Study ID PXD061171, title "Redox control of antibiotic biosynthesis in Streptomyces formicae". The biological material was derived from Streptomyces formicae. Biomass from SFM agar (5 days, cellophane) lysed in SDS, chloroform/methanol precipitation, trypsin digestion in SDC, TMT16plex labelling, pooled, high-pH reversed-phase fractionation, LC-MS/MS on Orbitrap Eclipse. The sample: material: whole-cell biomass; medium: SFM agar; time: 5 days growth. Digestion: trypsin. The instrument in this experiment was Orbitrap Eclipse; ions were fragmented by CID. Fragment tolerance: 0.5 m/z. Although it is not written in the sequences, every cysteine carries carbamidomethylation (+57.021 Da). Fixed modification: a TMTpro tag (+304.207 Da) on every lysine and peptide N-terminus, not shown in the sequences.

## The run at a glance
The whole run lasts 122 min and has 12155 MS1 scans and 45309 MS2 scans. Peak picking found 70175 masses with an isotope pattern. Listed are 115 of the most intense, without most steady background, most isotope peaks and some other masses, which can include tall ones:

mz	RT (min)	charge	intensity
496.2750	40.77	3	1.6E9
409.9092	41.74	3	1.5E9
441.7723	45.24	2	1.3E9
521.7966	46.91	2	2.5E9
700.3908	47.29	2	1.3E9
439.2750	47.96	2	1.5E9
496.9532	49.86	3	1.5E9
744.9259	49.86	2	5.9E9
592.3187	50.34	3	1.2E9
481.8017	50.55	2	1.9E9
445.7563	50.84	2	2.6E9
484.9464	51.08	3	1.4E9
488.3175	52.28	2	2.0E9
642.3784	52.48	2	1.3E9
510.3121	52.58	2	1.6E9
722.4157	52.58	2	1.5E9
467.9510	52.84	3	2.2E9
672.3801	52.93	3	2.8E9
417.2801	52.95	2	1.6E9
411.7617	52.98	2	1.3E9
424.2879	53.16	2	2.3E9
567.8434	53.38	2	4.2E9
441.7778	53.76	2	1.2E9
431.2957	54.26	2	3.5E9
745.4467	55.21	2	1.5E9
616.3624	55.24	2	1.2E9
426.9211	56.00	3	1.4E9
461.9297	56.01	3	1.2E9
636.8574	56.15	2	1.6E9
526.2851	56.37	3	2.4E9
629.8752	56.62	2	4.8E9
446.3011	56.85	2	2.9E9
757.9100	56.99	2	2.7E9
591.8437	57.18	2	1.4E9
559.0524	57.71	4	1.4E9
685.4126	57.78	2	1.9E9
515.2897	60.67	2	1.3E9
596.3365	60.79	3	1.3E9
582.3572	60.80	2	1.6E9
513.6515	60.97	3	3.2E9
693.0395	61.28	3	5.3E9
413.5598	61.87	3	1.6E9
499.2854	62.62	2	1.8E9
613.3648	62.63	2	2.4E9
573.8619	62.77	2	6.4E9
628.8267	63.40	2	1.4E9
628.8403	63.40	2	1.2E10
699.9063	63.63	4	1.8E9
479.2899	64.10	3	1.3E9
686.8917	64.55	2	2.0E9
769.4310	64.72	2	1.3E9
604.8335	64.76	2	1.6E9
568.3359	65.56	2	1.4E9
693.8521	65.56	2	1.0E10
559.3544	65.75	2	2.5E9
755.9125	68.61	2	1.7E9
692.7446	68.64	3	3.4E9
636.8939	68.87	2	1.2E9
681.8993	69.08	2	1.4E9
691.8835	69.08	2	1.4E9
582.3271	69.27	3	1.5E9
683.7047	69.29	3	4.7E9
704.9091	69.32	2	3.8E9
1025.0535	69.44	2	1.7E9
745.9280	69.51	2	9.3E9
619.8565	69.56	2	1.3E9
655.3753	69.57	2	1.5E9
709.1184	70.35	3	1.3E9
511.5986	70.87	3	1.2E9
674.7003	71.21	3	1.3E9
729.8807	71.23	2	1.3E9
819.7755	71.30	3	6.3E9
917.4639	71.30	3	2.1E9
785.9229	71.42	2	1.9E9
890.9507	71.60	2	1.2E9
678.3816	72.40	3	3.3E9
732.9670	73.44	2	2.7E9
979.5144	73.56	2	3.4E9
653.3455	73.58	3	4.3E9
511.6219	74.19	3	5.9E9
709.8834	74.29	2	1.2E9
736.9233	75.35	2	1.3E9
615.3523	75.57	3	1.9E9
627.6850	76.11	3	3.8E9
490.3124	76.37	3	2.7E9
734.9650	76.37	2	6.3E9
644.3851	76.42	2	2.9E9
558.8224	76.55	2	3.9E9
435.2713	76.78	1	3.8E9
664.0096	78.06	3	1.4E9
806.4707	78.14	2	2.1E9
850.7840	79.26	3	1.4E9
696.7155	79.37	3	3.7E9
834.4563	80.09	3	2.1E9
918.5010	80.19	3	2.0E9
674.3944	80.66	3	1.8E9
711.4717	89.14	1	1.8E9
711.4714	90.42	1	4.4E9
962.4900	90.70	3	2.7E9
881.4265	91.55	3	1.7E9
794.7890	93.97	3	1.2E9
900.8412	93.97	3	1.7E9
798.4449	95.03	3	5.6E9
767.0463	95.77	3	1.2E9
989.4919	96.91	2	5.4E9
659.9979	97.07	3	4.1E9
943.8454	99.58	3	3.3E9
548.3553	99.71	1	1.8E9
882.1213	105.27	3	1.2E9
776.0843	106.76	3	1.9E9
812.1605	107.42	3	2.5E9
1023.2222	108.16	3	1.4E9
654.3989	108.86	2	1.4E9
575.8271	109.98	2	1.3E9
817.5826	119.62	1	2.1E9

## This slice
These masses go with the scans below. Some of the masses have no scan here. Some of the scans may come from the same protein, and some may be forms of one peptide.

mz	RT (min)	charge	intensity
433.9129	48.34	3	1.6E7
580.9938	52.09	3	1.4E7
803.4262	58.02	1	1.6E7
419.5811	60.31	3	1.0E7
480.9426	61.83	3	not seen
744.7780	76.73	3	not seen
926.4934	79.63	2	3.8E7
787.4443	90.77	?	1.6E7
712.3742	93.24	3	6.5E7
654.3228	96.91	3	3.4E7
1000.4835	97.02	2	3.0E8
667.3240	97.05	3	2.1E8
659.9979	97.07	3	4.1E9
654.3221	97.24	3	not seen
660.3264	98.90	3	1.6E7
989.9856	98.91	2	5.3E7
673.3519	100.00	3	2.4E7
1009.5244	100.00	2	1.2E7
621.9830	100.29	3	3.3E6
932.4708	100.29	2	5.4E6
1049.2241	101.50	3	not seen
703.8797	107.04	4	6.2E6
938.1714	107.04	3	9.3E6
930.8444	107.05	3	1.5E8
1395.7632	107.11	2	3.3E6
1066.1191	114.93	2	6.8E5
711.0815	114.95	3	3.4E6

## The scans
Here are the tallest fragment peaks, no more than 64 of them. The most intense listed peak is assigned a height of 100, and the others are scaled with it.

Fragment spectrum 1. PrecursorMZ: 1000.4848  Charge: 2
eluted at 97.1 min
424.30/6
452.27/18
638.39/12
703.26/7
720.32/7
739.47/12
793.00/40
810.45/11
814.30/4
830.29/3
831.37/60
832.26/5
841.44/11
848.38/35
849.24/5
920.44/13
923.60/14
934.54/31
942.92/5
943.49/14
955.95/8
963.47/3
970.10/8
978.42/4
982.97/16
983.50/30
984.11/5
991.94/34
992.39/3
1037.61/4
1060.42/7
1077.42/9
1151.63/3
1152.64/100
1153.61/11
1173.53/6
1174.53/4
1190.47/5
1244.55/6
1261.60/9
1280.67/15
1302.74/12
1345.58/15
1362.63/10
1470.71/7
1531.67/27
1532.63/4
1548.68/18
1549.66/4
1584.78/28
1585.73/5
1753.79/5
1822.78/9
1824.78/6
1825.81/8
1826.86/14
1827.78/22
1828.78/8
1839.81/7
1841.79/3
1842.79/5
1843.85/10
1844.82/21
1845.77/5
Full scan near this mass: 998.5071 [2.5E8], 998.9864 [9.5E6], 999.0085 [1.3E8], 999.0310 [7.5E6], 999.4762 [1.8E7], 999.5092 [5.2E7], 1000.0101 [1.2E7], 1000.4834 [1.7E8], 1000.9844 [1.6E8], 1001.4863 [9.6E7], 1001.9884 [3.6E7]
Proposed peptide: not identified

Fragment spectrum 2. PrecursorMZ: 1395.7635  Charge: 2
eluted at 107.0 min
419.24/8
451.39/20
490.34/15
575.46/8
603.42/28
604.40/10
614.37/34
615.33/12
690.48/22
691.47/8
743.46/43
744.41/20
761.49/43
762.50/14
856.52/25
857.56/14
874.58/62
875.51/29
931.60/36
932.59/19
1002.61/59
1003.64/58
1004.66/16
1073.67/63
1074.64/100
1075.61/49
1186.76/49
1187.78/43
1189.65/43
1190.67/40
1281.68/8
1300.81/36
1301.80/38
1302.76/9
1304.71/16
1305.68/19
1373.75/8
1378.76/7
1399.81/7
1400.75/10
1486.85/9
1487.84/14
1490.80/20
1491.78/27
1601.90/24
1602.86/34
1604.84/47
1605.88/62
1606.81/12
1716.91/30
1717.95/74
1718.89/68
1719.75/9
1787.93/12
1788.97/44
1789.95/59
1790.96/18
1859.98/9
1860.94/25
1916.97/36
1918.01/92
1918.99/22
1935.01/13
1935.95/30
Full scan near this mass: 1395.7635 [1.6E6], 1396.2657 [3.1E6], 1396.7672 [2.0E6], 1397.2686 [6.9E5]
Proposed peptide: NALSALGAALNVSDDAFLEYK - 99%
Source protein: Putative membrane protein (KY5_2045, A0A291Q6F1)
Peaks accounted for: 419.24 -> b(1)+, 451.39 -> y(1)+, 490.34 -> b(2)+, 575.46 -> a(3)+, 603.42 -> b(3)+, 604.40 -> b(3)+ isotope, 614.37 -> y(2)+, 615.33 -> y(2)+ isotope, 690.48 -> b(4)+, 691.47 -> b(4)+ isotope, 743.46 -> y(3)+, 761.49 -> b(5)+, 762.50 -> b(5)+ isotope, 856.52 -> y(4)+ or b(6)-H2O+, 874.58 -> b(6)+, 875.51 -> b(6)+ isotope, 931.60 -> b(7)+, 932.59 -> b(7)+ isotope, 1002.61 -> b(8)+, 1003.64 -> y(5)+, 1004.66 -> y(5)+ isotope, 1073.67 -> b(9)+, 1074.64 -> y(6)+, 1075.61 -> y(6)+ isotope, 1186.76 -> b(10)+, 1187.78 -> b(10)+ isotope, 1189.65 -> y(7)+, 1190.67 -> y(7)+ isotope, 1300.81 -> b(11)+, 1304.71 -> y(8)+, 1373.75 -> y(9)-H2O+, 1399.81 -> b(12)+, 1486.85 -> b(13)+, 1490.80 -> y(10)+, 1601.90 -> b(14)+, 1604.84 -> y(11)+, 1716.91 -> b(15)+, 1717.95 -> y(12)+, 1718.89 -> y(12)+ isotope, 1787.93 -> b(16)+, 1788.97 -> y(13)+, 1789.95 -> y(13)+ isotope, 1859.98 -> y(14)+, 1916.97 -> y(15)+, 1918.01 -> b(17)-NH3+, 1918.99 -> b(17)-NH3+ isotope, 1935.01 -> b(17)+

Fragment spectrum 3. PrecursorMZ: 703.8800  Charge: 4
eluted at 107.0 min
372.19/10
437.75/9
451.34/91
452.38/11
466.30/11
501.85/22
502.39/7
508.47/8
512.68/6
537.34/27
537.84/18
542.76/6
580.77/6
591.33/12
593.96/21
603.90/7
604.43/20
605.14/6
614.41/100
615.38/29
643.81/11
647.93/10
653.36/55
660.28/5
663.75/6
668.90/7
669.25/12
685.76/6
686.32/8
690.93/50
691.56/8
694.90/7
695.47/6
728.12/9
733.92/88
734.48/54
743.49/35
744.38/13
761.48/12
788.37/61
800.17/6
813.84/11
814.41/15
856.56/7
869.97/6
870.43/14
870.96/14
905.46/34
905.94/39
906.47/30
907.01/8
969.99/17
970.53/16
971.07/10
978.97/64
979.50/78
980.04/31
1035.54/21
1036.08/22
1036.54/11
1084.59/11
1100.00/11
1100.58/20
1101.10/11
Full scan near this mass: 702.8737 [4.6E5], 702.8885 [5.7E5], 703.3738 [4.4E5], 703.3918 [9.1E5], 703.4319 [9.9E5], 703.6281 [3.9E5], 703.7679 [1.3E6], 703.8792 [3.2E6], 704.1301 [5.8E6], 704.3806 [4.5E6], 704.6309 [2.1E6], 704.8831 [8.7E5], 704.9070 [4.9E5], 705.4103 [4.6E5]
Against scan 2, this peptide measures about 21.98 Da heavier. Shared peaks include that scan's b(5)+, y(1)+, y(2)+ and y(3)+.
Proposed peptide: NALSALGAALNVSDDAFLEYK and a sodium ion in place of a proton (+21.982 Da), position not fixed by the fragments - 90%
Source protein: Putative membrane protein (KY5_2045, A0A291Q6F1)
Peaks accounted for: 451.34 -> y(1)+, 452.38 -> y(1)+ isotope, 593.96 -> b(10)++, 614.41 -> y(2)+, 615.38 -> y(2)+ isotope, 663.75 -> y(8)++, 691.56 -> b(12)-H2O++, 743.49 -> y(3)+, 744.38 -> y(3)+ isotope, 761.48 -> b(5)+, 813.84 -> y(11)++, 869.97 -> b(15)++, 905.46 -> b(16)++, 969.99 -> y(15)++ or b(17)-H2O++, 979.50 -> b(17)++, 1035.54 -> b(18)++, 1100.00 -> b(19)++

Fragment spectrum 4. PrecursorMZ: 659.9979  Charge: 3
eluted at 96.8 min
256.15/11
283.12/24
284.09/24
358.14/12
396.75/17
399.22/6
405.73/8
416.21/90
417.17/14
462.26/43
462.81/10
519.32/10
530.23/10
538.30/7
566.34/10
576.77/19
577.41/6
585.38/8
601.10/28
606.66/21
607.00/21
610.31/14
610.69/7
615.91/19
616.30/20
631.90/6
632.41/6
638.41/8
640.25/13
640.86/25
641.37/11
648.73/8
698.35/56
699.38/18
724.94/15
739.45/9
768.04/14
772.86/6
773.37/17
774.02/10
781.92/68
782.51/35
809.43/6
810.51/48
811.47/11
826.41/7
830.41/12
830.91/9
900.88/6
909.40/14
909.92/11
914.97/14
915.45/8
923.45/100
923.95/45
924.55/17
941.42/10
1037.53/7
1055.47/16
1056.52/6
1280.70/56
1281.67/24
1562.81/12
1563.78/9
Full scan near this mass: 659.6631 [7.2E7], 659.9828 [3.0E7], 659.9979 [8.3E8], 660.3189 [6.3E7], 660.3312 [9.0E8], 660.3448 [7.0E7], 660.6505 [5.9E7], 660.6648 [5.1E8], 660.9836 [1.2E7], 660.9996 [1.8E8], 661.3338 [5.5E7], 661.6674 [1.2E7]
Proposed peptide: FWTAINDQPANPWN - 99%
Source protein: Flagellar hook-length control protein FliK (KY5_7610, A0A291QM47)
Peaks accounted for: 399.22 -> y(3)-NH3+, 405.73 -> b(4)++, 416.21 -> y(3)+, 417.17 -> y(3)+ isotope, 462.26 -> b(5)++ or y(8)-H2O++, 519.32 -> b(6)++ or y(9)-H2O++, 530.23 -> y(4)+, 576.77 -> b(7)++, 610.31 -> a(2)+, 631.90 -> b(8)-H2O++, 638.41 -> b(2)+, 640.86 -> b(8)++, 698.35 -> y(6)+, 699.38 -> y(6)+ isotope, 724.94 -> b(10)++, 739.45 -> b(3)+, 772.86 -> b(11)-H2O++, 781.92 -> b(11)++, 809.43 -> y(7)-NH3+, 810.51 -> b(4)+, 811.47 -> b(4)+ isotope, 826.41 -> y(7)+, 830.41 -> b(12)++, 923.45 -> b(13)++, 941.42 -> y(8)+, 1055.47 -> y(9)+, 1056.52 -> y(9)+ isotope, 1280.70 -> b(8)+, 1281.67 -> b(8)+ isotope, 1562.81 -> b(11)+, 1563.78 -> b(11)+ isotope

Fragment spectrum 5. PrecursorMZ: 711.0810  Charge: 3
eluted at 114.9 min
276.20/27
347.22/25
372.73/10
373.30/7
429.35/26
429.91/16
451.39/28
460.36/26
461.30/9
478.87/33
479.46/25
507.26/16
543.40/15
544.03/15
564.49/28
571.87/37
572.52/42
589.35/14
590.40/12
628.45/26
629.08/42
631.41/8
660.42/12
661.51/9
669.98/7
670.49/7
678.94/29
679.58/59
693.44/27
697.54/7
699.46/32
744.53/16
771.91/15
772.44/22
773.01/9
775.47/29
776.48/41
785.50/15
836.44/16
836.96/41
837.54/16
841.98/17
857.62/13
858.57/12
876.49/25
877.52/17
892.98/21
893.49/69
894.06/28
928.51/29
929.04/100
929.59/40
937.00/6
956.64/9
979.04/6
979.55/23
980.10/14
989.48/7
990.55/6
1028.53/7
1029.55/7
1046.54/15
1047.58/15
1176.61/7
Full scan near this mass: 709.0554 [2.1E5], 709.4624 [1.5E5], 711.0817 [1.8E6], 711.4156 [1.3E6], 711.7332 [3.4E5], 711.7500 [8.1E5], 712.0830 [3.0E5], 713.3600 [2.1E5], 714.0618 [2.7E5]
Proposed peptide: AIAALLVEGLTDAEIATR - 99%
Source protein: Regulatory protein (KY5_4239c, A0A291QCN5)
Peaks accounted for: 276.20 -> y(2)+, 347.22 -> y(3)+, 460.36 -> y(4)+, 461.30 -> y(4)+ isotope, 478.87 -> b(7)++, 543.40 -> b(8)++ or b(3)-NH3+, 571.87 -> b(9)++, 589.35 -> y(5)+, 628.45 -> b(10)++, 631.41 -> b(4)+, 660.42 -> y(6)+, 669.98 -> b(11)-H2O++, 678.94 -> b(11)++, 744.53 -> b(5)+, 771.91 -> b(13)++, 775.47 -> y(7)+, 836.96 -> b(14)++, 857.62 -> b(6)+, 876.49 -> y(8)+, 877.52 -> y(8)+ isotope, 893.49 -> b(15)++, 929.04 -> b(16)++, 956.64 -> b(7)+, 979.04 -> b(17)++, 989.48 -> y(9)+, 990.55 -> y(9)+ isotope, 1028.53 -> y(10)-H2O+, 1046.54 -> y(10)+

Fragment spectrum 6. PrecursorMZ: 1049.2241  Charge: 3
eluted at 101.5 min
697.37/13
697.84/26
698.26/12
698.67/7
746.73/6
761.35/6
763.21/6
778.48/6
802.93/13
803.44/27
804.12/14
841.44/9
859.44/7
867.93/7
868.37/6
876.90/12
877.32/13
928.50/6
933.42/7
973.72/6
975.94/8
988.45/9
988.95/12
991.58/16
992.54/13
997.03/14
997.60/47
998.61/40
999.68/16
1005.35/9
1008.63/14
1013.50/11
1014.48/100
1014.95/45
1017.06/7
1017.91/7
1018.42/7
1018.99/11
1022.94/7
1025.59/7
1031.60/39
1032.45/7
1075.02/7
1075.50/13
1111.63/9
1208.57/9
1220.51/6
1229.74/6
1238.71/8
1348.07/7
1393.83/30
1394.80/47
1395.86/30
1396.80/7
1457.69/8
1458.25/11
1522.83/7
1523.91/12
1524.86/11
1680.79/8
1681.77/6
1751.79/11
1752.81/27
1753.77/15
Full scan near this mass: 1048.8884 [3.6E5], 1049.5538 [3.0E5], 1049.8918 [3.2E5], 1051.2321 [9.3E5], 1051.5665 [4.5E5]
Proposed peptide: TGAQDTLSEGGSTLEPWLPGSLVAQLGR selected as M+1 - 35% / TGAQ(+0.98)DTLSEGGSTLEPWLPGSLVAQLGR - 20% / another sequence or form - 45%
A deamidated peptide is hard to tell from a heavier isotope of the unmodified one.
Source protein: Putative serine/threonine protein kinase (KY5_4270c, A0A291QCI4), if the peptide is right
Fragments explained for the first candidate: 697.37 -> y(13)++, 802.93 -> b(14)-H2O++, 876.90 -> b(15)++, 991.58 -> b(7)+, 997.60 -> y(10)+, 1393.83 -> y(13)+, 1457.69 -> b(26)++, 1522.83 -> y(14)+, 1751.79 -> b(15)+

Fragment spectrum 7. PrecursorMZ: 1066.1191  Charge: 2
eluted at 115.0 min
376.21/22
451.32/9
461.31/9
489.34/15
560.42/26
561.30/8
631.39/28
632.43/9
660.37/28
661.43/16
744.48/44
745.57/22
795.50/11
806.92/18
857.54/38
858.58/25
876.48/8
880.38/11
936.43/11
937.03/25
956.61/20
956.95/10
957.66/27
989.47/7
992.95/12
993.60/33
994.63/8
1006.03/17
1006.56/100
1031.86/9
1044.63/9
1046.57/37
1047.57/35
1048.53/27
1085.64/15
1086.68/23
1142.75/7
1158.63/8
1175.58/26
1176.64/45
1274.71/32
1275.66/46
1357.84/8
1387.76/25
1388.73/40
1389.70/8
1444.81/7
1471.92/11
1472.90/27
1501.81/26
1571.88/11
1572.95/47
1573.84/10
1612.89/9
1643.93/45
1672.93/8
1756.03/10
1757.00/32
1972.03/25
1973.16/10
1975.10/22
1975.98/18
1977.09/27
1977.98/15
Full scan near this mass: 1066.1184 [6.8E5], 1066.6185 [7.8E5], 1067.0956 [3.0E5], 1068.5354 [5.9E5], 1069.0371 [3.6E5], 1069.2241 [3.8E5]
The same neutral mass as scan 5, at another charge and at about the same time. Shared peaks include scan 5's b(4)+, b(5)+, b(6)+, b(7)+, y(6)+, y(8)+, y(9)+ and y(10)+.
Proposed peptide: AIAALLVEGLTDAEIATR - 99%
Source protein: Regulatory protein (KY5_4239c, A0A291QCN5)
Peaks accounted for: 376.21 -> b(1)+, 461.31 -> a(2)+, 489.34 -> b(2)+, 560.42 -> b(3)+, 561.30 -> b(3)+ isotope, 631.39 -> b(4)+, 632.43 -> b(4)+ isotope, 660.37 -> y(6)+, 744.48 -> b(5)+, 745.57 -> b(5)+ isotope, 857.54 -> b(6)+, 858.58 -> b(6)+ isotope, 876.48 -> y(8)+, 956.61 -> b(7)+, 989.47 -> y(9)+, 1046.57 -> y(10)+, 1085.64 -> b(8)+, 1142.75 -> b(9)+, 1158.63 -> y(11)-NH3+, 1175.58 -> y(11)+, 1274.71 -> y(12)+, 1387.76 -> y(13)+, 1471.92 -> b(12)+, 1571.88 -> y(15)+, 1643.93 -> a(14)+, 1756.03 -> y(17)+, 1757.00 -> a(15)+

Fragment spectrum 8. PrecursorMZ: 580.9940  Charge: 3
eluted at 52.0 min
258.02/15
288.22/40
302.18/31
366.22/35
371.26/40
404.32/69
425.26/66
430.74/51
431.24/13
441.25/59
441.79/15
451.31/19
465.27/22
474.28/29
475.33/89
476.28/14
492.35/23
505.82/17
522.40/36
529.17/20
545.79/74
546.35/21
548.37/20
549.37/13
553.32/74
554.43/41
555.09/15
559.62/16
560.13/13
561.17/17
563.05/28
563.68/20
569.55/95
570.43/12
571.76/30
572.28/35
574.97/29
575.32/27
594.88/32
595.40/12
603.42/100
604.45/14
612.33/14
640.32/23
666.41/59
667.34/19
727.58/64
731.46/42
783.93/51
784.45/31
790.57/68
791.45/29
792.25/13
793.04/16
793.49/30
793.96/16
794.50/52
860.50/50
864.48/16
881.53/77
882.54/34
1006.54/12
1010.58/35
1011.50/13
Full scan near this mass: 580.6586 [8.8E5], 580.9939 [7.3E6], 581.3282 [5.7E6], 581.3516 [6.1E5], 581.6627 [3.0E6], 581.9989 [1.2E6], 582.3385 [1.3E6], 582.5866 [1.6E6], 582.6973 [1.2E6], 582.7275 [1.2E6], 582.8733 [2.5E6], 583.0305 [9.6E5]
Proposed peptide: VAQQESQLQHLR - 99%
Source protein: DNA double-strand break repair Rad50 ATPase (KY5_6483, A0A291QIF9)
Peaks accounted for: 288.22 -> y(2)+, 404.32 -> b(1)+, 425.26 -> y(3)+, 441.25 -> y(7)++, 465.27 -> b(6)-H2O++, 474.28 -> b(6)++, 475.33 -> b(2)+, 476.28 -> b(2)+ isotope, 505.82 -> y(8)++, 553.32 -> y(4)+, 574.97 -> p-H2O+++, 594.88 -> b(8)++, 603.42 -> b(3)+, 604.45 -> b(3)+ isotope, 666.41 -> y(5)+, 667.34 -> y(5)+ isotope, 727.58 -> b(10)++, 731.46 -> b(4)+, 783.93 -> b(11)++, 794.50 -> y(6)+, 860.50 -> b(5)+, 864.48 -> y(7)-NH3+, 881.53 -> y(7)+, 882.54 -> y(7)+ isotope, 1010.58 -> y(8)+, 1011.50 -> y(8)+ isotope

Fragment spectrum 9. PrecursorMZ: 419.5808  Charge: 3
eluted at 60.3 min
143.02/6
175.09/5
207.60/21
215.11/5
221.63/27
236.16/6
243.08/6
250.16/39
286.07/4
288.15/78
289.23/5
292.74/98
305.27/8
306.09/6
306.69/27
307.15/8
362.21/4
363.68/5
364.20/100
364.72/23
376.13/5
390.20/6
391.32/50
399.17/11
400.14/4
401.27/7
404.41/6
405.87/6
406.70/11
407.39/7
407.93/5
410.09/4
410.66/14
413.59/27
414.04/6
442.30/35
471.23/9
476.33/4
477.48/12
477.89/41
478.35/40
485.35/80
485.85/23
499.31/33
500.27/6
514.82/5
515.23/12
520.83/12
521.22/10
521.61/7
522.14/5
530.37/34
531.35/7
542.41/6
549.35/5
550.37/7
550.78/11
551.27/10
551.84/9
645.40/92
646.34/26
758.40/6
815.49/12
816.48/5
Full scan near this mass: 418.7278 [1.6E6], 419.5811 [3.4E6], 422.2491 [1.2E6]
Proposed peptide: HGIDLEIR - 99%
Source protein: Hydroxymethylpyrimidine ABC transporter, substrate-binding component (KY5_7175, A0A291QL63)
Peaks accounted for: 175.09 -> y(1)+, 221.63 -> b(1)++, 250.16 -> b(2)++, 288.15 -> y(2)+, 306.69 -> b(3)++, 364.20 -> b(4)++, 399.17 -> y(3)-H2O+ or y(7)-H2O++, 413.59 -> p-H2O+++, 442.30 -> b(1)+, 471.23 -> a(2)+, 485.35 -> b(6)++, 499.31 -> b(2)+, 500.27 -> b(2)+ isotope, 530.37 -> y(4)+, 531.35 -> y(4)+ isotope, 645.40 -> y(5)+, 646.34 -> y(5)+ isotope, 758.40 -> y(6)+, 815.49 -> y(7)+, 816.48 -> y(7)+ isotope

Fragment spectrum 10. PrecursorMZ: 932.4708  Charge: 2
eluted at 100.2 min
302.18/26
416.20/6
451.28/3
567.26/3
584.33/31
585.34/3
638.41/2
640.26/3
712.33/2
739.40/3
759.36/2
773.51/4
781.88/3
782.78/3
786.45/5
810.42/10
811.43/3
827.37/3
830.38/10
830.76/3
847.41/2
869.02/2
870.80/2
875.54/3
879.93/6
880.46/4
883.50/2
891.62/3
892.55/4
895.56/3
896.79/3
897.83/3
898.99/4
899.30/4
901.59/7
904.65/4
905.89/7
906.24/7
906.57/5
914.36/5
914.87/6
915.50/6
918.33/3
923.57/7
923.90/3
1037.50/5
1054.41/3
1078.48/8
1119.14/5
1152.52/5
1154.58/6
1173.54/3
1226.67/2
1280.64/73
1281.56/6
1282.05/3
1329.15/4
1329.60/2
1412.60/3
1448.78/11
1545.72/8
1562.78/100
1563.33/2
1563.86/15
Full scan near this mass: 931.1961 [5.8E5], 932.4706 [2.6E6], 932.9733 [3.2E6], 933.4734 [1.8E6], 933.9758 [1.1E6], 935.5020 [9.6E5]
Compared with scan 4, this peptide measures about 114.04 Da lighter. Recurring here: scan 4's b(2)+, b(3)+, b(4)+, b(8)+ and b(11)+. Shifted by that mass: that scan's y(3)+ to 302.18 (y(2)+ here), y(4)+ to 416.20 (y(3)+ here), y(6)+ to 584.33 (y(5)+ here), y(7)+ to 712.33 (y(6)+ here), y(8)+ to 827.37 (y(7)+ here).
Proposed peptide: FWTAINDQPANPW - 99%
Source protein: Flagellar hook-length control protein FliK (KY5_7610, A0A291QM47)
Peaks accounted for: 302.18 -> y(2)+, 416.20 -> y(3)+, 567.26 -> y(5)-NH3+, 584.33 -> y(5)+, 585.34 -> y(5)+ isotope, 638.41 -> b(2)+, 712.33 -> y(6)+, 739.40 -> b(3)+, 810.42 -> b(4)+, 811.43 -> b(4)+ isotope, 827.37 -> y(7)+, 895.56 -> a(5)+, 923.57 -> b(5)+, 1054.41 -> y(9)+, 1152.52 -> b(7)+, 1226.67 -> y(11)+, 1280.64 -> b(8)+, 1281.56 -> b(8)+ isotope, 1412.60 -> y(12)+, 1448.78 -> b(10)+, 1545.72 -> b(11)-NH3+, 1562.78 -> b(11)+

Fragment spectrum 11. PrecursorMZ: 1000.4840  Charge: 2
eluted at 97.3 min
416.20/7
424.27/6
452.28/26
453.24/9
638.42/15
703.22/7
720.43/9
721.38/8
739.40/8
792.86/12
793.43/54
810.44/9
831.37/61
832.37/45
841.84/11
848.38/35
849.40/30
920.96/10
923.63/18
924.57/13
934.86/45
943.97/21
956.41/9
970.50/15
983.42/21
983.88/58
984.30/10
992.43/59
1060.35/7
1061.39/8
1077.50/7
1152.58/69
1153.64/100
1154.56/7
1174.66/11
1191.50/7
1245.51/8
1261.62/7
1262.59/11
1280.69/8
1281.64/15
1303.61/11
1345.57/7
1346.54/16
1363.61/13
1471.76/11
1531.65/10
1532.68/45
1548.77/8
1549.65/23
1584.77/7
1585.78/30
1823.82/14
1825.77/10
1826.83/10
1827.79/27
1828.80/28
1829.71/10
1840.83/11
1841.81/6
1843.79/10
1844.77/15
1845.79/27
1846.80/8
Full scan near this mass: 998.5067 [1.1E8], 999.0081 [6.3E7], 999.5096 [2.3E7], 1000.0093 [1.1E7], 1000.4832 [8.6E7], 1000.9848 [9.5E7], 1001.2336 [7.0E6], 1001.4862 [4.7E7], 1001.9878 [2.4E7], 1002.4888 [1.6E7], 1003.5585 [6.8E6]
Proposed peptide: none found

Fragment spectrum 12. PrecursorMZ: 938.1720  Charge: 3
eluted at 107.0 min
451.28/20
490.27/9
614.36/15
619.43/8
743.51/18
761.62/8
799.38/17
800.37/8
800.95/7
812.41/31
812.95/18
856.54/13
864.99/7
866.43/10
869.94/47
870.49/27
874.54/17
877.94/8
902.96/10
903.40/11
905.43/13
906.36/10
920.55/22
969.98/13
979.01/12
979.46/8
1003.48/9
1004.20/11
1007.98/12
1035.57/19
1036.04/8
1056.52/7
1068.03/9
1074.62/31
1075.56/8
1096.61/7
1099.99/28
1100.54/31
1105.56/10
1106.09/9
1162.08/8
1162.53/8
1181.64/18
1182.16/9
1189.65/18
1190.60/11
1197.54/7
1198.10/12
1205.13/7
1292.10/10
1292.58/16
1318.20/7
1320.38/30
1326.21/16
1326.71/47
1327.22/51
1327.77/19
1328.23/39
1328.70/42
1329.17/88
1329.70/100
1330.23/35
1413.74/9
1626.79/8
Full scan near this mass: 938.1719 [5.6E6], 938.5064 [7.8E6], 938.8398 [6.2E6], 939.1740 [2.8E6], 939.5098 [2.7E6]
Same neutral mass as scan 3, at another charge and at about the same time. Recurring here: that scan's b(15)++, b(16)++, b(17)++, b(18)++, y(1)+, y(2)+ and y(3)+.
Proposed peptide: NALSALGAALNVSDDAFLEYK plus a sodium ion in place of a proton (+21.982 Da), site not determined - 90%
Source protein: Putative membrane protein (KY5_2045, A0A291Q6F1)
Peaks accounted for: 451.28 -> y(1)+, 490.27 -> b(2)+, 614.36 -> y(2)+, 743.51 -> y(3)+, 812.41 -> b(14)++, 856.54 -> y(4)+, 869.94 -> b(15)++, 874.54 -> b(6)+, 905.43 -> b(16)++, 969.98 -> y(15)++ or b(17)-H2O++, 979.01 -> b(17)++, 1003.48 -> y(5)+, 1035.57 -> b(18)++, 1074.62 -> y(6)+, 1075.56 -> y(6)+ isotope, 1096.61 -> y(18)-H2O++, 1100.54 -> b(19)++, 1105.56 -> y(18)++, 1162.53 -> y(19)++, 1181.64 -> b(20)++, 1189.65 -> y(7)+, 1190.60 -> y(7)+ isotope, 1198.10 -> y(20)++, 1326.71 -> y(8)+, 1413.74 -> y(9)+, 1626.79 -> y(11)+

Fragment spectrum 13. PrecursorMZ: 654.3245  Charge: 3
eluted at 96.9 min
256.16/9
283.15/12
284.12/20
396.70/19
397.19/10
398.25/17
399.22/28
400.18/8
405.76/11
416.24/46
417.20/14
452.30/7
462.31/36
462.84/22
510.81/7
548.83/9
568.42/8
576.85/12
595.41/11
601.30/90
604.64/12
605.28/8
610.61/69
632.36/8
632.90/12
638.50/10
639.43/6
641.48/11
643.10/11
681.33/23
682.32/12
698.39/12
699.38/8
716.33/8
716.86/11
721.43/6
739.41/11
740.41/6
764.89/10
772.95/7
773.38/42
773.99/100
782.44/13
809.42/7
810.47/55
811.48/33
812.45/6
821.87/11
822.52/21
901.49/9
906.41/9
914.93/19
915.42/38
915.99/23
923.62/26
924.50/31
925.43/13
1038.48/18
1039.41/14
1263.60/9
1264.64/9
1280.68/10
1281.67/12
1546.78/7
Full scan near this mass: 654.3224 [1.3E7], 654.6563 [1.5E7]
Proposed peptide: FWTAIN(-17.03)DQPANPWN - 35% / FWTAINDQ(-17.03)PANPWN - 35% / another sequence or form - 30%
Too few site-determining ions to place the modification firmly.
Source protein: Flagellar hook-length control protein FliK (KY5_7610, A0A291QM47), if the peptide is right
Fragments explained for the first candidate: 398.25 -> y(3)-H2O+, 399.22 -> y(3)-NH3+, 400.18 -> y(3)-NH3+ isotope, 405.76 -> b(4)++, 416.24 -> y(3)+, 417.20 -> y(3)+ isotope, 452.30 -> b(1)+, 462.31 -> b(5)++ or y(8)-H2O++, 568.42 -> b(7)++, 601.30 -> y(5)+, 632.36 -> b(8)++, 638.50 -> b(2)+, 681.33 -> y(6)-NH3+ or b(9)++, 698.39 -> y(6)+, 716.86 -> b(10)++, 721.43 -> b(3)-H2O+, 739.41 -> b(3)+, 740.41 -> b(3)+ isotope, 773.38 -> b(11)++, 809.42 -> y(7)-NH3+, 810.47 -> b(4)+, 811.48 -> b(4)+ isotope, 821.87 -> b(12)++, 915.42 -> b(13)++, 923.62 -> b(5)+, 1038.48 -> y(9)+, 1039.41 -> y(9)+ isotope, 1263.60 -> b(8)+, 1264.64 -> b(8)+ isotope

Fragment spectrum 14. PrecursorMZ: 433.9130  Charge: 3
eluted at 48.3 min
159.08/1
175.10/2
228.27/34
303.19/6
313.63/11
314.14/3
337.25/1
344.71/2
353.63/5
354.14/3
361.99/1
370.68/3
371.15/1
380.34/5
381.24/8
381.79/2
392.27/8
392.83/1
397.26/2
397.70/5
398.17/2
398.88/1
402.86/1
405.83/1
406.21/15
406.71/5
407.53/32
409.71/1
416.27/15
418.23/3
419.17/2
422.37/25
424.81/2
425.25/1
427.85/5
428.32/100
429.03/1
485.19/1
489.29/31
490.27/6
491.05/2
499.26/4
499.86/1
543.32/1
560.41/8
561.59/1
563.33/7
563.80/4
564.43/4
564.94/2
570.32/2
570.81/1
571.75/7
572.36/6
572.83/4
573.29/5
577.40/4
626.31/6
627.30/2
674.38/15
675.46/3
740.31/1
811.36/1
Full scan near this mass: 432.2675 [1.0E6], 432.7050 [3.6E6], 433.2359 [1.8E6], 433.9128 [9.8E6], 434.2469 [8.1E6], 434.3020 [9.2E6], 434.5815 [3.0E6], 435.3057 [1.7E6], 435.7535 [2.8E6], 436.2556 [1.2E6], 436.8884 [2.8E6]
Proposed peptide: LAANHWQR - 99%
Source protein: DNA (cytosine-5-)-methyltransferase (KY5_2570, A0A291Q7R6)
Peaks accounted for: 175.10 -> y(1)+, 303.19 -> y(2)+, 313.63 -> y(4)++, 370.68 -> y(5)++, 406.21 -> y(6)++ or b(5)++, 418.23 -> b(1)+, 489.29 -> y(3)+, 499.26 -> b(6)++, 560.41 -> b(3)+, 561.59 -> b(3)+ isotope, 563.33 -> b(7)++, 626.31 -> y(4)+, 627.30 -> y(4)+ isotope, 674.38 -> b(4)+, 675.46 -> b(4)+ isotope

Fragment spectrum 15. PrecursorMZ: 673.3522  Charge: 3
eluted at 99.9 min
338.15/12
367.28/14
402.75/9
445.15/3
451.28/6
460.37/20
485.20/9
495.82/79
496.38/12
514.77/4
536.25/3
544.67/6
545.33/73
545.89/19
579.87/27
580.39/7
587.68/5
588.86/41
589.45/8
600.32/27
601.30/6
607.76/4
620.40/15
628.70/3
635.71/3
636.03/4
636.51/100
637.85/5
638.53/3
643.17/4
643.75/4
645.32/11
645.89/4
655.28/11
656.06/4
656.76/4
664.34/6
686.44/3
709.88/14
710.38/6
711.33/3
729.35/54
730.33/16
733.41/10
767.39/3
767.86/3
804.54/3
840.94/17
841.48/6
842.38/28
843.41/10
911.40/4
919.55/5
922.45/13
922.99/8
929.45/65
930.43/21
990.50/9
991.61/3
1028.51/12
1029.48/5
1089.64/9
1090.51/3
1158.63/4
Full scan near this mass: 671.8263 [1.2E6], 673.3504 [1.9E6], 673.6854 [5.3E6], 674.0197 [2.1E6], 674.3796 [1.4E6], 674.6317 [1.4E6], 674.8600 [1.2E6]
Proposed peptide: DSLIADAVSIEDFYR - 99%
Source protein: DNA double-strand break repair Rad50 ATPase (KY5_6483, A0A291QIF9)
Peaks accounted for: 338.15 -> y(2)+, 367.28 -> b(4)++, 402.75 -> b(5)++, 460.37 -> b(6)++, 485.20 -> y(3)+, 495.82 -> b(7)++, 514.77 -> y(8)++, 545.33 -> b(8)++, 579.87 -> b(9)-H2O++, 588.86 -> b(9)++, 600.32 -> y(4)+, 601.30 -> y(4)+ isotope, 607.76 -> y(10)++, 620.40 -> b(3)+, 636.51 -> b(10)-H2O++, 645.32 -> b(10)++, 709.88 -> b(11)++, 729.35 -> y(5)+, 730.33 -> y(5)+ isotope, 733.41 -> b(4)+, 767.39 -> b(12)++, 804.54 -> b(5)+, 840.94 -> b(13)++, 842.38 -> y(6)+, 843.41 -> y(6)+ isotope, 911.40 -> y(7)-H2O+, 919.55 -> b(6)+, 922.45 -> b(14)++, 929.45 -> y(7)+, 930.43 -> y(7)+ isotope, 990.50 -> b(7)+, 991.61 -> b(7)+ isotope, 1028.51 -> y(8)+, 1029.48 -> y(8)+ isotope, 1089.64 -> b(8)+, 1090.51 -> b(8)+ isotope, 1158.63 -> b(9)-H2O+

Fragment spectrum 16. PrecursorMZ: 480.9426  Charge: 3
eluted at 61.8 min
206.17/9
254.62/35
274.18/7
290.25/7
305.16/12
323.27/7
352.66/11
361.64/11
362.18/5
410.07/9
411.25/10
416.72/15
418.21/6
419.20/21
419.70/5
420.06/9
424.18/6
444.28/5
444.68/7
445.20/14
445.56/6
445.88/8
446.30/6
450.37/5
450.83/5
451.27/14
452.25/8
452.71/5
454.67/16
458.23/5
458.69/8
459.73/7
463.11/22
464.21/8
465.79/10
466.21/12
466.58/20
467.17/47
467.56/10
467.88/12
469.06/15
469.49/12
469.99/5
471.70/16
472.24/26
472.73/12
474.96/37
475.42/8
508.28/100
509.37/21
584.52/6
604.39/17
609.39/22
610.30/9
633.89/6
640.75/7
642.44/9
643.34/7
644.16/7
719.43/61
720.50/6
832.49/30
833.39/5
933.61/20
Proposed peptide: IADDLTPHVR - 99%
Source protein: DNA double-strand break repair Rad50 ATPase (KY5_6483, A0A291QIF9)
Peaks accounted for: 206.17 -> y(3)++, 254.62 -> y(4)++, 274.18 -> y(2)+, 305.16 -> y(5)++, 361.64 -> y(6)++, 411.25 -> y(3)+, 416.72 -> b(5)++, 418.21 -> b(1)+, 419.20 -> y(7)++, 467.17 -> b(6)++, 474.96 -> p-H2O+++, 508.28 -> y(4)+, 509.37 -> y(4)+ isotope, 584.52 -> b(8)++, 604.39 -> b(3)+, 609.39 -> y(5)+, 610.30 -> y(5)+ isotope, 633.89 -> b(9)++, 719.43 -> b(4)+, 720.50 -> b(4)+ isotope, 832.49 -> b(5)+, 833.39 -> b(5)+ isotope, 933.61 -> b(6)+

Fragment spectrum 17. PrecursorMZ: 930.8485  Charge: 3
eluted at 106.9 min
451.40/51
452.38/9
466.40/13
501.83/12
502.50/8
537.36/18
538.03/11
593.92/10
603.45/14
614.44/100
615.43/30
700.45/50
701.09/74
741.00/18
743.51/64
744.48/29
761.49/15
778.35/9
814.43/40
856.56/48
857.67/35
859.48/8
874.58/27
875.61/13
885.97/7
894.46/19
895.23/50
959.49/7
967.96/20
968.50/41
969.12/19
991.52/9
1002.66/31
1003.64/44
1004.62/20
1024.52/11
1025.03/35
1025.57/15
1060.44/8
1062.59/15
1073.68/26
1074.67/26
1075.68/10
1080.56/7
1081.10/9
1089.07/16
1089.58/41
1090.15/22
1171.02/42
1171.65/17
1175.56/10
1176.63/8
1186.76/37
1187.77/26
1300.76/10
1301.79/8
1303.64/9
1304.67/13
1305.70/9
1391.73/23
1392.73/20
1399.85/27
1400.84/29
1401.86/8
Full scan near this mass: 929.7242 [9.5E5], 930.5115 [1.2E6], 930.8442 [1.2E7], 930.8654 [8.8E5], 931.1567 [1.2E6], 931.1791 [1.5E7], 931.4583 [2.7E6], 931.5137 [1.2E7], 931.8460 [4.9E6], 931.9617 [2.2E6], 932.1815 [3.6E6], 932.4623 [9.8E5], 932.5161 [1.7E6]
The same neutral mass as scan 2, at another charge and at about the same time. The peaks in common include scan 2's b(11)+, b(12)+, y(1)+, y(2)+, y(3)+, y(5)+, y(6)+ and y(8)+.
Proposed peptide: NALSALGAALNVSDDAFLEYK - 99%
Source protein: Putative membrane protein (KY5_2045, A0A291Q6F1)
Peaks accounted for: 451.40 -> y(1)+, 452.38 -> y(1)+ isotope, 502.50 -> y(5)++, 538.03 -> y(6)++, 593.92 -> b(10)++, 603.45 -> b(3)+, 614.44 -> y(2)+, 615.43 -> y(2)+ isotope, 700.45 -> b(12)++, 743.51 -> y(3)+, 761.49 -> b(5)+, 856.56 -> y(4)+, 874.58 -> b(6)+, 875.61 -> b(6)+ isotope, 894.46 -> b(16)++, 895.23 -> y(13)++, 968.50 -> b(17)++, 1002.66 -> b(8)+, 1003.64 -> y(5)+, 1004.62 -> y(5)+ isotope, 1025.03 -> b(18)++, 1073.68 -> b(9)+, 1074.67 -> y(6)+, 1075.68 -> y(6)+ isotope, 1089.07 -> b(19)++, 1171.02 -> b(20)++, 1171.65 -> y(7)-H2O+, 1186.76 -> b(10)+ or y(20)++, 1300.76 -> b(11)+, 1301.79 -> b(11)+ isotope, 1304.67 -> y(8)+, 1305.70 -> y(8)+ isotope, 1391.73 -> y(9)+, 1392.73 -> y(9)+ isotope, 1399.85 -> b(12)+, 1400.84 -> b(12)+ isotope

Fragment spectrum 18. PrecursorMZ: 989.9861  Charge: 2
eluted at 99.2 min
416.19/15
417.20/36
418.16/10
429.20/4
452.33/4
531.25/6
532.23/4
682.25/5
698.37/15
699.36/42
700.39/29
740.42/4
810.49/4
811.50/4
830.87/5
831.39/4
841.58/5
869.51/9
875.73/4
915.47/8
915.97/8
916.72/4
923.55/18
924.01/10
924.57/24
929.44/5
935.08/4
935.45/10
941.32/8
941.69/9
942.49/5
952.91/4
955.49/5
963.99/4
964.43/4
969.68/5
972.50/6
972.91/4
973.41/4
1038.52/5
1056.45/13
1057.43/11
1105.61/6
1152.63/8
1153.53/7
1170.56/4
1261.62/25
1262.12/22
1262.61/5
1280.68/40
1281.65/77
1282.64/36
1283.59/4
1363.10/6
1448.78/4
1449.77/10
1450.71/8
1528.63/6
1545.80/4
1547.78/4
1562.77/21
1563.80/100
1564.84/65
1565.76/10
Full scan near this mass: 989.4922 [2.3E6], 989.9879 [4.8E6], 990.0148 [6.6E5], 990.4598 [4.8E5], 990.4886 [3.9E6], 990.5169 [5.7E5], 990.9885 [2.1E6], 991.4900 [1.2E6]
Relative to scan 4, this peptide measures about 0.99 Da heavier. Recurring here: scan 4's b(4)+, b(8)+ and y(3)+.
Proposed peptide: FWTAINDQPAN(+0.98)PWN - 90%
Source protein: Flagellar hook-length control protein FliK (KY5_7610, A0A291QM47)
Peaks accounted for: 416.19 -> y(3)+, 452.33 -> b(1)+, 531.25 -> y(4)+, 682.25 -> y(6)-NH3+, 699.36 -> y(6)+, 810.49 -> b(4)+, 923.55 -> b(5)+, 1038.52 -> y(9)-H2O+, 1056.45 -> y(9)+, 1057.43 -> y(9)+ isotope, 1152.63 -> b(7)+, 1153.53 -> b(7)+ isotope, 1280.68 -> b(8)+, 1448.78 -> b(10)+, 1545.80 -> b(11)-H2O+, 1563.80 -> b(11)+, 1564.84 -> b(11)+ isotope

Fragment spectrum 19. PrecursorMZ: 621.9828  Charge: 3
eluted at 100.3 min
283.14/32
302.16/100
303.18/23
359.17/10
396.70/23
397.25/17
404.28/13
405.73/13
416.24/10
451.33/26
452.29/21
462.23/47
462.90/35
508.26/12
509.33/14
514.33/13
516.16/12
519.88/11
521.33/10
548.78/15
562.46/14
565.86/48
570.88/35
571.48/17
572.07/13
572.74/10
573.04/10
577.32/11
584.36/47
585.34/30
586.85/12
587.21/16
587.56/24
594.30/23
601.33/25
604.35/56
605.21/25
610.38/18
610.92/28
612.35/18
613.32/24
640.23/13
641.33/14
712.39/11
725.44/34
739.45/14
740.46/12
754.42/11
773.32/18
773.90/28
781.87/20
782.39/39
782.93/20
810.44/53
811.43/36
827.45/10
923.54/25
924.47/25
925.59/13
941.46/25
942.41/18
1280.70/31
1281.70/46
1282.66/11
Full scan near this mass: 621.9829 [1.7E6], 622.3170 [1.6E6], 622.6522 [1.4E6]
Same neutral mass as scan 10, in a different charge state and at about the same time. The peaks in common include that scan's b(4)+, b(5)+, b(8)+, y(2)+, y(3)+, y(5)+, y(6)+ and y(7)+.
Proposed peptide: FWTAINDQPANPW - 99%
Source protein: Flagellar hook-length control protein FliK (KY5_7610, A0A291QM47)
Peaks accounted for: 302.16 -> y(2)+, 416.24 -> y(3)+, 584.36 -> y(5)+, 610.38 -> a(2)+, 641.33 -> b(8)++, 712.39 -> y(6)+, 739.45 -> b(3)+, 782.39 -> b(11)++, 810.44 -> b(4)+, 827.45 -> y(7)+, 923.54 -> b(5)+, 941.46 -> y(8)+, 942.41 -> y(8)+ isotope, 1280.70 -> b(8)+

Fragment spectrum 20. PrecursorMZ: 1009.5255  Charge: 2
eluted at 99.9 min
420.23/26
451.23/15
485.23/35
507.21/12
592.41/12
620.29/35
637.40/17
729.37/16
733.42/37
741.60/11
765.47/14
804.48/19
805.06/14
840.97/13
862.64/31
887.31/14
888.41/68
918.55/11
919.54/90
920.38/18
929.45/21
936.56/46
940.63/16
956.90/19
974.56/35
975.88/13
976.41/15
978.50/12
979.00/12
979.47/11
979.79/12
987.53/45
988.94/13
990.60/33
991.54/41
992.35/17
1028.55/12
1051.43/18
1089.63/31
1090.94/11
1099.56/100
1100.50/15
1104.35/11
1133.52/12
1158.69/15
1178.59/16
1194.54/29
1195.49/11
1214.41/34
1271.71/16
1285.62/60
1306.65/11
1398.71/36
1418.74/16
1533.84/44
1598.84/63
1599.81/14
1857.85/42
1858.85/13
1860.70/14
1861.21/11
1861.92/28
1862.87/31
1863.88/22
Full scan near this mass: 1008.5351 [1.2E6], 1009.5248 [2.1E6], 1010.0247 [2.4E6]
Same neutral mass as scan 15, at another charge and at about the same time. The peaks in common include that scan's b(5)+, b(6)+, b(7)+, b(8)+, y(3)+, y(5)+, y(7)+ and y(8)+.
Proposed peptide: DSLIADAVSIEDFYR - 99%
Source protein: DNA double-strand break repair Rad50 ATPase (KY5_6483, A0A291QIF9)
Peaks accounted for: 420.23 -> b(1)+, 485.23 -> y(3)+, 507.21 -> b(2)+, 592.41 -> a(3)+, 620.29 -> b(3)+, 729.37 -> y(5)+, 733.42 -> b(4)+, 804.48 -> b(5)+, 919.54 -> b(6)+, 920.38 -> b(6)+ isotope, 929.45 -> y(7)+, 990.60 -> b(7)+, 1028.55 -> y(8)+, 1089.63 -> b(8)+, 1099.56 -> y(9)+, 1100.50 -> y(9)+ isotope, 1158.69 -> b(9)-H2O+, 1214.41 -> y(10)+, 1271.71 -> b(10)-H2O+, 1285.62 -> y(11)+, 1398.71 -> y(12)+, 1418.74 -> b(11)+, 1533.84 -> b(12)+, 1598.84 -> y(14)+, 1599.81 -> y(14)+ isotope

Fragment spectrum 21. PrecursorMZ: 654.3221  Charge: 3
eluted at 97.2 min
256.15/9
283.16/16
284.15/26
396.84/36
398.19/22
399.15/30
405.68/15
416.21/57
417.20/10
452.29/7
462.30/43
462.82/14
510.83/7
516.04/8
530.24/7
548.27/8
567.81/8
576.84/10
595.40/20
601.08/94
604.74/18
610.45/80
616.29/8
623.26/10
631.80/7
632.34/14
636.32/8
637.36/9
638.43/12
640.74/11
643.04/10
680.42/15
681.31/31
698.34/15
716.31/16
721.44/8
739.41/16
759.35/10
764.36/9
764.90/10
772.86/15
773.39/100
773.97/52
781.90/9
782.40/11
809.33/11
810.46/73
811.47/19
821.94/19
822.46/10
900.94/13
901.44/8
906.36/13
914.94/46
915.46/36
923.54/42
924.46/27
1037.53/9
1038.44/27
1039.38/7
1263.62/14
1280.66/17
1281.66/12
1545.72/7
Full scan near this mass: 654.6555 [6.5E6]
Relative to scan 4, this peptide measures about 17.03 Da lighter. Recurring here: that scan's b(2)+, b(3)+, b(4)+, b(7)++, y(3)+, y(4)+ and y(6)+. Shifted by that mass, divided by the ion's charge: scan 4's b(8)+ to 1263.62, b(8)++ to 632.34, b(10)++ to 716.31, b(11)+ to 1545.72, b(11)++ to 773.39.
Proposed peptide: FWTAINDQ(-17.03)PANPWN - 70% / FWTAIN(-17.03)DQPANPWN - 5% / another sequence or form - 25%
Too few site-determining ions to place the modification firmly.
Source protein: Flagellar hook-length control protein FliK (KY5_7610, A0A291QM47), if the peptide is right
Fragments explained for the first candidate: 398.19 -> y(3)-H2O+, 399.15 -> y(3)-NH3+, 416.21 -> y(3)+, 417.20 -> y(3)+ isotope, 452.29 -> b(1)+, 462.30 -> b(5)++, 510.83 -> y(9)-H2O++, 530.24 -> y(4)+, 576.84 -> b(7)++, 610.45 -> a(2)+, 623.26 -> b(8)-H2O++, 632.34 -> b(8)++, 638.43 -> b(2)+, 681.31 -> b(9)++ or y(6)-NH3+, 698.34 -> y(6)+, 716.31 -> b(10)++, 721.44 -> b(3)-H2O+, 739.41 -> b(3)+, 764.36 -> b(11)-H2O++, 773.39 -> b(11)++, 809.33 -> y(7)+, 810.46 -> b(4)+, 811.47 -> b(4)+ isotope, 821.94 -> b(12)++, 914.94 -> b(13)++, 923.54 -> b(5)+, 1037.53 -> b(6)+, 1038.44 -> y(9)+, 1039.38 -> y(9)+ isotope, 1263.62 -> b(8)+, 1545.72 -> b(11)+

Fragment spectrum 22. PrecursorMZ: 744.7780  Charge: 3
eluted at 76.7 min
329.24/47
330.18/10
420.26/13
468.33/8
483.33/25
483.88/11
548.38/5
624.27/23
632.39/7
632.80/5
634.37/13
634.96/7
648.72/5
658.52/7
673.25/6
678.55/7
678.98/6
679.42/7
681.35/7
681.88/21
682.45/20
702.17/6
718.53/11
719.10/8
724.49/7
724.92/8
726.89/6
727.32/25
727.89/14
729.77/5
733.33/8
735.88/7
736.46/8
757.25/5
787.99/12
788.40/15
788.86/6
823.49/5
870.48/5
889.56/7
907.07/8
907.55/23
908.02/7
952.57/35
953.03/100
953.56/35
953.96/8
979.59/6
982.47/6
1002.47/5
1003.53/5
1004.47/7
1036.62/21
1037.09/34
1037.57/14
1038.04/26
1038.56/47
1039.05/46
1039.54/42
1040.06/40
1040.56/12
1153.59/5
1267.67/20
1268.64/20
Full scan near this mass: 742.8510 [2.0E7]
Proposed peptide: DLKPSNVLVTIDGPR - 99%
Source protein: Putative serine/threonine protein kinase (KY5_4270c, A0A291QCI4)
Peaks accounted for: 329.24 -> y(3)+, 420.26 -> b(1)+, 483.33 -> b(3)++, 632.39 -> b(6)++, 634.37 -> y(12)++, 658.52 -> y(6)+, 681.88 -> b(7)++, 757.25 -> y(7)+, 788.40 -> b(9)++, 870.48 -> y(8)+, 907.07 -> y(14)++, 953.03 -> b(12)++, 1153.59 -> y(11)-NH3+, 1267.67 -> y(12)+

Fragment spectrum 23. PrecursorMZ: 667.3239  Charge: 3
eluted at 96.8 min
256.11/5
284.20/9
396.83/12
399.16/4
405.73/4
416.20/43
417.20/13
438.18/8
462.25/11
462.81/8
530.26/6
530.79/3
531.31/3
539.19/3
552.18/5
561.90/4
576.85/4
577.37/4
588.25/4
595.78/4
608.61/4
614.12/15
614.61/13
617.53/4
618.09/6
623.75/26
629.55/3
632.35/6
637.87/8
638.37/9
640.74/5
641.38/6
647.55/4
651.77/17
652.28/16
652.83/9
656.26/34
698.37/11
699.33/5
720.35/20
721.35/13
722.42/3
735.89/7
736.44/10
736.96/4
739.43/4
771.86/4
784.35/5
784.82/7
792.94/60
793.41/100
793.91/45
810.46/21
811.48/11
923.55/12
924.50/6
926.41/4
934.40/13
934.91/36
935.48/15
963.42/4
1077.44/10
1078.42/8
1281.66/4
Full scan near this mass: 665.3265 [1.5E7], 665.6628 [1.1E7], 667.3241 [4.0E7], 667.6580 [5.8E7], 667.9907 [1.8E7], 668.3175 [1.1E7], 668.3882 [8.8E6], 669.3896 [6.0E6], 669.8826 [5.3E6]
Proposed peptide: FWTAINDQPANPWN, carrying a sodium ion in place of a proton (+21.982 Da) at an undetermined site - 40% / another sequence or form - 60%
Source protein: Flagellar hook-length control protein FliK (KY5_7610, A0A291QM47), if the peptide is right
Peaks accounted for: 399.16 -> y(3)-NH3+, 416.20 -> y(3)+, 417.20 -> y(3)+ isotope, 462.25 -> b(5)++, 530.26 -> y(4)+, 638.37 -> b(2)+, 651.77 -> b(8)++, 698.37 -> y(6)+, 699.33 -> y(6)+ isotope, 735.89 -> b(10)++, 739.43 -> b(3)+, 792.94 -> b(11)++, 810.46 -> b(4)+, 811.48 -> b(4)+ isotope, 923.55 -> b(5)+, 924.50 -> b(5)+ isotope, 934.91 -> b(13)++, 963.42 -> y(8)+, 1077.44 -> y(9)+, 1078.42 -> y(9)+ isotope

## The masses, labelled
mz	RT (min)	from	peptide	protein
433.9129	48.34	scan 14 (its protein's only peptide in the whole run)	LAANHWQR	DNA (cytosine-5-)-methyltransferase (A0A291Q7R6) (rests on one peptide)
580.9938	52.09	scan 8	VAQQESQLQHLR	DNA double-strand break repair Rad50 ATPase (A0A291QIF9)
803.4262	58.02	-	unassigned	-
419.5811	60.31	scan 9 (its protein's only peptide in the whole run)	HGIDLEIR	Hydroxymethylpyrimidine ABC transporter, substrate-binding component (A0A291QL63) (rests on one peptide)
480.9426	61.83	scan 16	IADDLTPHVR	DNA double-strand break repair Rad50 ATPase (A0A291QIF9)
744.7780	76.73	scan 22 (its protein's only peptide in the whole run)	DLKPSNVLVTIDGPR	Putative serine/threonine protein kinase (A0A291QCI4) (rests on one peptide)
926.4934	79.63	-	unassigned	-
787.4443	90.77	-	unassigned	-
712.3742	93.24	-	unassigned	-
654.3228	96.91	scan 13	FWTAIN(-17.03)DQPANPWN (only a guess)	Flagellar hook-length control protein FliK (A0A291QM47), if the peptide is right
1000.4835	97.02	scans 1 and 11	unassigned	-
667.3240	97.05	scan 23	FWTAINDQPANPWN plus a sodium ion in place of a proton (+21.982 Da), site not determined (only a guess)	Flagellar hook-length control protein FliK (A0A291QM47), if the peptide is right
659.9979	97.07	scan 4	FWTAINDQPANPWN	Flagellar hook-length control protein FliK (A0A291QM47)
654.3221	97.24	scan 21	FWTAINDQ(-17.03)PANPWN (uncertain)	Flagellar hook-length control protein FliK (A0A291QM47), if the peptide is right
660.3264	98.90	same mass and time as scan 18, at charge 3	FWTAINDQPAN(+0.98)PWN	Flagellar hook-length control protein FliK (A0A291QM47)
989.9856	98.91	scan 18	FWTAINDQPAN(+0.98)PWN	Flagellar hook-length control protein FliK (A0A291QM47)
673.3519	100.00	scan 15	DSLIADAVSIEDFYR	DNA double-strand break repair Rad50 ATPase (A0A291QIF9)
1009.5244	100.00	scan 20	DSLIADAVSIEDFYR	DNA double-strand break repair Rad50 ATPase (A0A291QIF9)
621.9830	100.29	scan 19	FWTAINDQPANPW	Flagellar hook-length control protein FliK (A0A291QM47)
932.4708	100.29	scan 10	FWTAINDQPANPW	Flagellar hook-length control protein FliK (A0A291QM47)
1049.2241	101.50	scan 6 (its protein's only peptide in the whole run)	TGAQDTLSEGGSTLEPWLPGSLVAQLGR selected as M+1 (only a guess)	Putative serine/threonine protein kinase (A0A291QCI4), if the peptide is right (rests on one peptide)
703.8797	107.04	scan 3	NALSALGAALNVSDDAFLEYK with a sodium ion in place of a proton (+21.982 Da); the site is not settled	Putative membrane protein (A0A291Q6F1)
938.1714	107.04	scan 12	NALSALGAALNVSDDAFLEYK + a sodium ion in place of a proton (+21.982 Da) (site open)	Putative membrane protein (A0A291Q6F1)
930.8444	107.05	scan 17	NALSALGAALNVSDDAFLEYK	Putative membrane protein (A0A291Q6F1)
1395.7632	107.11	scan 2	NALSALGAALNVSDDAFLEYK	Putative membrane protein (A0A291Q6F1)
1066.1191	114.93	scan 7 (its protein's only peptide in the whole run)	AIAALLVEGLTDAEIATR	Regulatory protein (A0A291QCN5) (rests on one peptide)
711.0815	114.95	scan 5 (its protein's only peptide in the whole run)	AIAALLVEGLTDAEIATR	Regulatory protein (A0A291QCN5) (rests on one peptide)

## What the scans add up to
- Scans 4, 10, 18 and 19: 2 peptides of Flagellar hook-length control protein FliK (KY5_7610, A0A291QM47). These scans cover residues 165-178 of its 178 residues. Scans 13, 21 and 23 may belong here too.
- Scans 8, 15, 16 and 20: 3 peptides of DNA double-strand break repair Rad50 ATPase (KY5_6483, A0A291QIF9). These scans cover residues 482-493, 534-543 and 597-611 of its 662 residues.